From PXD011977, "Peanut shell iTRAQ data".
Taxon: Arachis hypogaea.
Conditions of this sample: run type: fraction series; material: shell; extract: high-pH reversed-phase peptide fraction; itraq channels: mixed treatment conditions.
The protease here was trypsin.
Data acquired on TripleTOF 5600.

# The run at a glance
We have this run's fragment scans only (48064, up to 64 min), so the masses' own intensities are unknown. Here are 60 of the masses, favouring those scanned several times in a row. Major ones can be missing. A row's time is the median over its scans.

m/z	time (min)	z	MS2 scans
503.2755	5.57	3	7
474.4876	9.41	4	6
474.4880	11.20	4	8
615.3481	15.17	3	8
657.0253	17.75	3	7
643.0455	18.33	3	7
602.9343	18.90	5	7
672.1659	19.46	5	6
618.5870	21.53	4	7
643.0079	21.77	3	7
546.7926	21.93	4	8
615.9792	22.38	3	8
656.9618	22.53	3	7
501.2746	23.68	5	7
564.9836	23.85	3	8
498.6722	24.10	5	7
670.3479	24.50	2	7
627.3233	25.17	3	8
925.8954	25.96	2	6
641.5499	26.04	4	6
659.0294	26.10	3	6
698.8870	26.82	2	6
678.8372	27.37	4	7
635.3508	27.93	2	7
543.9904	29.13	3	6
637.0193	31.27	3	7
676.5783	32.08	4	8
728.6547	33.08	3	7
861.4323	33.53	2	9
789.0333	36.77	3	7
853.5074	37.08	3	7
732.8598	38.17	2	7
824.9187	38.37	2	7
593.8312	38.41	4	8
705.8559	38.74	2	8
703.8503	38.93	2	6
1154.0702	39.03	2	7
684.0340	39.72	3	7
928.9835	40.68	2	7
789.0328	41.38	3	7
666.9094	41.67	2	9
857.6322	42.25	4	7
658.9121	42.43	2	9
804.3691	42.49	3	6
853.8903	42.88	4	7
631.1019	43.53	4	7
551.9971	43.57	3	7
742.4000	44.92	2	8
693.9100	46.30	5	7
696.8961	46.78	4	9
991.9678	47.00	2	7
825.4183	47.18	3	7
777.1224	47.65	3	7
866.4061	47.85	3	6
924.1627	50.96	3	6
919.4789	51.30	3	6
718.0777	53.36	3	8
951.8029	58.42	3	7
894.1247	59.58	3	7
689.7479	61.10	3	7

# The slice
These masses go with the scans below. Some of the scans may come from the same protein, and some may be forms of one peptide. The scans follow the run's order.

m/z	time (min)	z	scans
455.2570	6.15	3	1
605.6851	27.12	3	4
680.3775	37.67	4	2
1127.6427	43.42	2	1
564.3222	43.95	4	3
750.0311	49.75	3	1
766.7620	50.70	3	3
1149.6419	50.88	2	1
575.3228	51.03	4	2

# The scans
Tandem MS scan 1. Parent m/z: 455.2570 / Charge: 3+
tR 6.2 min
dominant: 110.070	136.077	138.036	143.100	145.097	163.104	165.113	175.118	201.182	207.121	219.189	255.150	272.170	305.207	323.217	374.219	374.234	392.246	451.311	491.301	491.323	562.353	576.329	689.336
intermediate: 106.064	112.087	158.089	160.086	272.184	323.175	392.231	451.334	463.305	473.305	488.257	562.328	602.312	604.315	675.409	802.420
What it could be:
  [+304.2054]-SVALSNAQNR (near certain)
Fragment matches: imm R-NH3 (112.087) | y1 (175.118) | b1 (392.246) | b2-H2O (473.305) | y4 (488.257) | b2 (491.323) | b3 (562.353) | y5 (602.312) | y6 (689.336) | y7 (802.420)

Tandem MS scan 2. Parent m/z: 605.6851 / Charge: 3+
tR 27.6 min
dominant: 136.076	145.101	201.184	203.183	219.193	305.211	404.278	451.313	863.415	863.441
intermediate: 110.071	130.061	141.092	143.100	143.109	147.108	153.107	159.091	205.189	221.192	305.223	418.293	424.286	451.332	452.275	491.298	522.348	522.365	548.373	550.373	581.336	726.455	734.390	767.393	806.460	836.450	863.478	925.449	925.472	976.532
What it could be:
  [+304.2054]-VSNEEILGFAK[+304.2054] (very likely)
Fragment matches: cleaved tag (305.211) | b1 (404.278) | y1 (451.313) | y2 (522.348) | y4 (726.455) | b4 (734.390) | b5 (863.441) | b6 (976.532)

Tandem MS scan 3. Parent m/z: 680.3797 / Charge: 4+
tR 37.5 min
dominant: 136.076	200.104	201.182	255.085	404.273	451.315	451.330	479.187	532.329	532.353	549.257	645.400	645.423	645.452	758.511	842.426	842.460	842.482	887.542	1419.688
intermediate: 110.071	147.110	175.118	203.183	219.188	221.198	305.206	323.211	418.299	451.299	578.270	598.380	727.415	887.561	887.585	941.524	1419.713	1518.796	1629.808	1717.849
What it could be:
  [+304.2054]-LRAINYALGELGQWC[+57.0215]AFK[+304.2054] (toss-up)
Fragment matches: imm Y (136.076) | b1 (418.299) | y1 (451.315) | y2 (598.380) | b3 (645.423) | b4 (758.511) | y12 2+ (842.460)

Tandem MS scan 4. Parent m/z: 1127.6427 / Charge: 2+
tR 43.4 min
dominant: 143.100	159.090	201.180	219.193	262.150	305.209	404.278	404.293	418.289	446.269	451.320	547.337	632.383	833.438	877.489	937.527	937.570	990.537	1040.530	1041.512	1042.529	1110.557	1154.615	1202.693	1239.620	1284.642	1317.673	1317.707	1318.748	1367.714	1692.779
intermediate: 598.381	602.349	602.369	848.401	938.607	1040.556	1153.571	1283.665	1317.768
What it could be:
  [+304.2054]-VLDQTELVDPEIFK[+304.2054] (near certain)
Fragment matches: cleaved tag (305.209) | b1 (404.278) | y1 (451.320) | y2 (598.381) | b3 (632.383) | y5 (937.570) | b6 (990.537) | b8 (1202.693) | b9 (1317.707)

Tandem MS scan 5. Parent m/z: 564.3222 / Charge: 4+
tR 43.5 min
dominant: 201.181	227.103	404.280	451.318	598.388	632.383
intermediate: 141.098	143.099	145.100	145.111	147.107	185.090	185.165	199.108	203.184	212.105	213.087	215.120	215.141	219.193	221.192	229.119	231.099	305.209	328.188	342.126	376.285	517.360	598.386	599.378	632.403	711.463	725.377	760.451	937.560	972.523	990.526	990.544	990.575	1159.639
Same neutral mass as scan 4, in a different charge state and at about the same time. Shared peaks include scan 4's b1, b3, b6, y1, y2 and y5.
What it could be:
  [+304.2054]-VLDQTELVDPEIFK[+304.2054] (near certain)
Fragment matches: internal-DP-CO (185.090) | internal-PE-CO (199.108) | internal-DP (213.087) | internal-PE (227.103) | internal-LD (229.119) | internal-TE (231.099) | cleaved tag (305.209) | internal-LVD (328.188) | internal-DPE (342.126) | a1 (376.285) | b1 (404.280) | y1 (451.318) | b2 (517.360) | y2 (598.386) | b3 (632.383) | y3 (711.463) | b4 (760.451) | y5 (937.560) | b6-H2O (972.523) | b6 (990.544)

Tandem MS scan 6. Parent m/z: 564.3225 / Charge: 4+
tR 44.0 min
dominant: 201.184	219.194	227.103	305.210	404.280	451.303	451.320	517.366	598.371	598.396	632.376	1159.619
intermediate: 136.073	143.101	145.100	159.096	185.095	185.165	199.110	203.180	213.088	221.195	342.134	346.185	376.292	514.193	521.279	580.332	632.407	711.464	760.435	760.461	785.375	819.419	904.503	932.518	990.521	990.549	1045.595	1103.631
Same precursor as scan 5 and at about the same time. Shared peaks include that scan's b1, b2, b4, b6, y1, y2 and y3.
What it could be:
  [+304.2054]-VLDQTELVDPEIFK[+304.2054] (near certain)
Fragment matches: internal-DPE (342.134) | a1 (376.292) | b1 (404.280) | y1 (451.320) | b2 (517.366) | y2 (598.396) | y3 (711.464) | b4 (760.461) | b6 (990.549) | b7 (1103.631)

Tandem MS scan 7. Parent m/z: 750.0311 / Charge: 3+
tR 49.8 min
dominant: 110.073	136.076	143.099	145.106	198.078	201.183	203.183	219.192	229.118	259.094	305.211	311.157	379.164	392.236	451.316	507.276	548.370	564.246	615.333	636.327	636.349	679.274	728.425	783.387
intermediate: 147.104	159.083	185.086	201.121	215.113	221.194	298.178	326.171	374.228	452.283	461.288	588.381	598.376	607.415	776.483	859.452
What it could be:
  [+304.2054]-AMEFVGTTVESLN[+0.9840]MEER (long shot)
Fragment matches: cleaved tag (305.211) | y4 (564.246) | b3 (636.327) | y5 (679.274) | b4 (783.387)

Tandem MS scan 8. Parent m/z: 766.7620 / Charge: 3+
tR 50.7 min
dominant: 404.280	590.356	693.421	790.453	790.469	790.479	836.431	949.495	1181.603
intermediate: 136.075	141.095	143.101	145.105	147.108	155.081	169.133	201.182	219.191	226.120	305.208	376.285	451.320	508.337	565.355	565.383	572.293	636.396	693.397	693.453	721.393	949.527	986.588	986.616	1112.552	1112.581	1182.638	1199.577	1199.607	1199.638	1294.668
What it could be:
  [+304.2054]-VWMDLYSIPVPGAGGK[+304.2054] (near certain)
Fragment matches: imm Y (136.075) | internal-PG (155.081) | internal-PGA (226.120) | a1 (376.285) | b1 (404.280) | y1 (451.320) | y2 (508.337) | y3 (565.355) | b2 (590.356) | y4 (636.396) | a3 (693.397) | y5 (693.421) | b3 (721.393) | y6 (790.469) | b4 (836.431) | b5 (949.527) | y8 (986.588) | b6 (1112.581) | b7-H2O (1181.603) | b7 (1199.607) | b8-H2O (1294.668)

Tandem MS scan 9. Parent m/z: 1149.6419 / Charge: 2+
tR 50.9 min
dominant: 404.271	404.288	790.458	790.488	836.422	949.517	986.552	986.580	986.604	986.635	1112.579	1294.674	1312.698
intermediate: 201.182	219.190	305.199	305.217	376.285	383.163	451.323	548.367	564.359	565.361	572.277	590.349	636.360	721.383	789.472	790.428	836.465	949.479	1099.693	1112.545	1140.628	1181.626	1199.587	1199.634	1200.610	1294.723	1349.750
Same neutral mass as scan 8, in a different charge state and at about the same time. The peaks in common include that scan's b4, b5, b6, b7, y1, y3, y6 and y8.
What it could be:
  [+304.2054]-VWMDLYSIPVPGAGGK[+304.2054] (near certain)
Fragment matches: a1 (376.285) | b1 (404.288) | y1 (451.323) | y3 (565.361) | b2 (590.349) | y6 (790.458) | b4 (836.422) | b5 (949.517) | y8 (986.604) | y9 (1099.693) | b6 (1112.579) | prec-H2O 2+ (1140.628) | b7 (1199.587) | b8-H2O (1294.674) | b8 (1312.698) | y11 (1349.750)

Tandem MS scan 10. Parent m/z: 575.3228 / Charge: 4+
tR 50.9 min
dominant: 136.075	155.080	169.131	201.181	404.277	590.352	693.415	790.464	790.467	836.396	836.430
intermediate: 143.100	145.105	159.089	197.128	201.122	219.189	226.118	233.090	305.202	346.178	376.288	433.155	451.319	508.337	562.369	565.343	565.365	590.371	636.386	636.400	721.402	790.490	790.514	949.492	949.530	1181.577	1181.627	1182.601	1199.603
Same neutral mass as scan 8, at another charge and at about the same time. Shared peaks include scan 8's b5, b7, y1, y2, y3, y4, y5 and y6.
What it could be:
  [+304.2054]-VWMDLYSIPVPGAGGK[+304.2054] (near certain)
Fragment matches: imm Y (136.075) | internal-PG (155.080) | imm W (159.089) | internal-PV-CO (169.131) | internal-PV (197.128) | internal-SI (201.122) | internal-PGA (226.118) | a1 (376.288) | b1 (404.277) | internal-WMD (433.155) | y1 (451.319) | y2 (508.337) | a2 (562.369) | y3 (565.365) | b2 (590.352) | y4 (636.400) | y5 (693.415) | b3 (721.402) | y6 (790.467) | b4 (836.430) | b5 (949.530) | b7-H2O (1181.577) | b7 (1199.603)

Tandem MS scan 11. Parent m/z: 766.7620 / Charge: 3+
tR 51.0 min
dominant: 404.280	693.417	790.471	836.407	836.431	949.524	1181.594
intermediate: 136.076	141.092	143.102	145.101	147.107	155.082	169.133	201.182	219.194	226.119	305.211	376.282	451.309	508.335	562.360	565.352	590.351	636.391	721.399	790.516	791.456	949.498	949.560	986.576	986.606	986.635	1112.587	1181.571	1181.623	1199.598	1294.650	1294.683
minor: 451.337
Same precursor as scan 8 and at about the same time. Recurring here: that scan's b6, b7, y2, y3, y4, y5, y6 and y8.
What it could be:
  [+304.2054]-VWMDLYSIPVPGAGGK[+304.2054] (near certain)
Fragment matches: imm Y (136.076) | internal-PG (155.082) | internal-PGA (226.119) | cleaved tag (305.211) | a1 (376.282) | b1 (404.280) | y2 (508.335) | a2 (562.360) | y3 (565.352) | b2 (590.351) | y4 (636.391) | y5 (693.417) | b3 (721.399) | y6 (790.471) | b4 (836.431) | b5 (949.524) | y8 (986.606) | b6 (1112.587) | b7-H2O (1181.594) | b7 (1199.598) | b8-H2O (1294.683)

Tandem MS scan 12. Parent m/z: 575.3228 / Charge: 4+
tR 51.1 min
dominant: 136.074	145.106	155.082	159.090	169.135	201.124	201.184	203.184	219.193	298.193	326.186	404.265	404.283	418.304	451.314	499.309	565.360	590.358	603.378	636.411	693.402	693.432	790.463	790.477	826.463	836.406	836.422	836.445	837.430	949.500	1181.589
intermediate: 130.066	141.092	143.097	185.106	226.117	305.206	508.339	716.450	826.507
The same precursor as scan 10 and at about the same time. Shared peaks include that scan's b1, b2, b4, y1, y2, y3, y4 and y6.
What it could be:
  [+304.2054]-VWMDLYSIPVPGAGGK[+304.2054] (near certain)
Fragment matches: imm Y (136.074) | internal-PG (155.082) | imm W (159.090) | internal-SI (201.124) | internal-PGA (226.117) | b1 (404.283) | y1 (451.314) | y2 (508.339) | y3 (565.360) | b2 (590.358) | y4 (636.411) | a3 (693.402) | y5 (693.432) | y6 (790.477) | b4 (836.422) | b5 (949.500) | b7-H2O (1181.589)

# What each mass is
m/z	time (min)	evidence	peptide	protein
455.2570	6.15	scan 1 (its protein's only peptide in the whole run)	[+304.2054]-SVALSNAQNR	Small ribosomal subunit protein bS1c (A0A445AI74) (rests on one peptide)
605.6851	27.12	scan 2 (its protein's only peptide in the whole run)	[+304.2054]-VSNEEILGFAK[+304.2054]	Mitochondrial proton/calcium exchanger protein (A0A445DN96) (rests on one peptide)
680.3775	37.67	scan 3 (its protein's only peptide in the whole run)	[+304.2054]-LRAINYALGELGQWC[+57.0215]AFK[+304.2054] (only a guess)	Endoribonuclease Dicer homolog 1 (A0A444YLM9), if the peptide is right (rests on one peptide)
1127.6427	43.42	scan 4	[+304.2054]-VLDQTELVDPEIFK[+304.2054]	Multicopper oxidase (A0A444XV81)
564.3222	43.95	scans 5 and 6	[+304.2054]-VLDQTELVDPEIFK[+304.2054]	Multicopper oxidase (A0A444XV81)
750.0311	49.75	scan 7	[+304.2054]-AMEFVGTTVESLN[+0.9840]MEER (only a guess)	Aconitase/3-isopropylmalate dehydratase large subunit alpha/beta/alpha domain-containing protein (A0A445C252), if the peptide is right
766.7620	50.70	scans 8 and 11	[+304.2054]-VWMDLYSIPVPGAGGK[+304.2054]	Aconitase/3-isopropylmalate dehydratase large subunit alpha/beta/alpha domain-containing protein (A0A445C252)
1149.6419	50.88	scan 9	[+304.2054]-VWMDLYSIPVPGAGGK[+304.2054]	Aconitase/3-isopropylmalate dehydratase large subunit alpha/beta/alpha domain-containing protein (A0A445C252)
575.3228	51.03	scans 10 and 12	[+304.2054]-VWMDLYSIPVPGAGGK[+304.2054]	Aconitase/3-isopropylmalate dehydratase large subunit alpha/beta/alpha domain-containing protein (A0A445C252)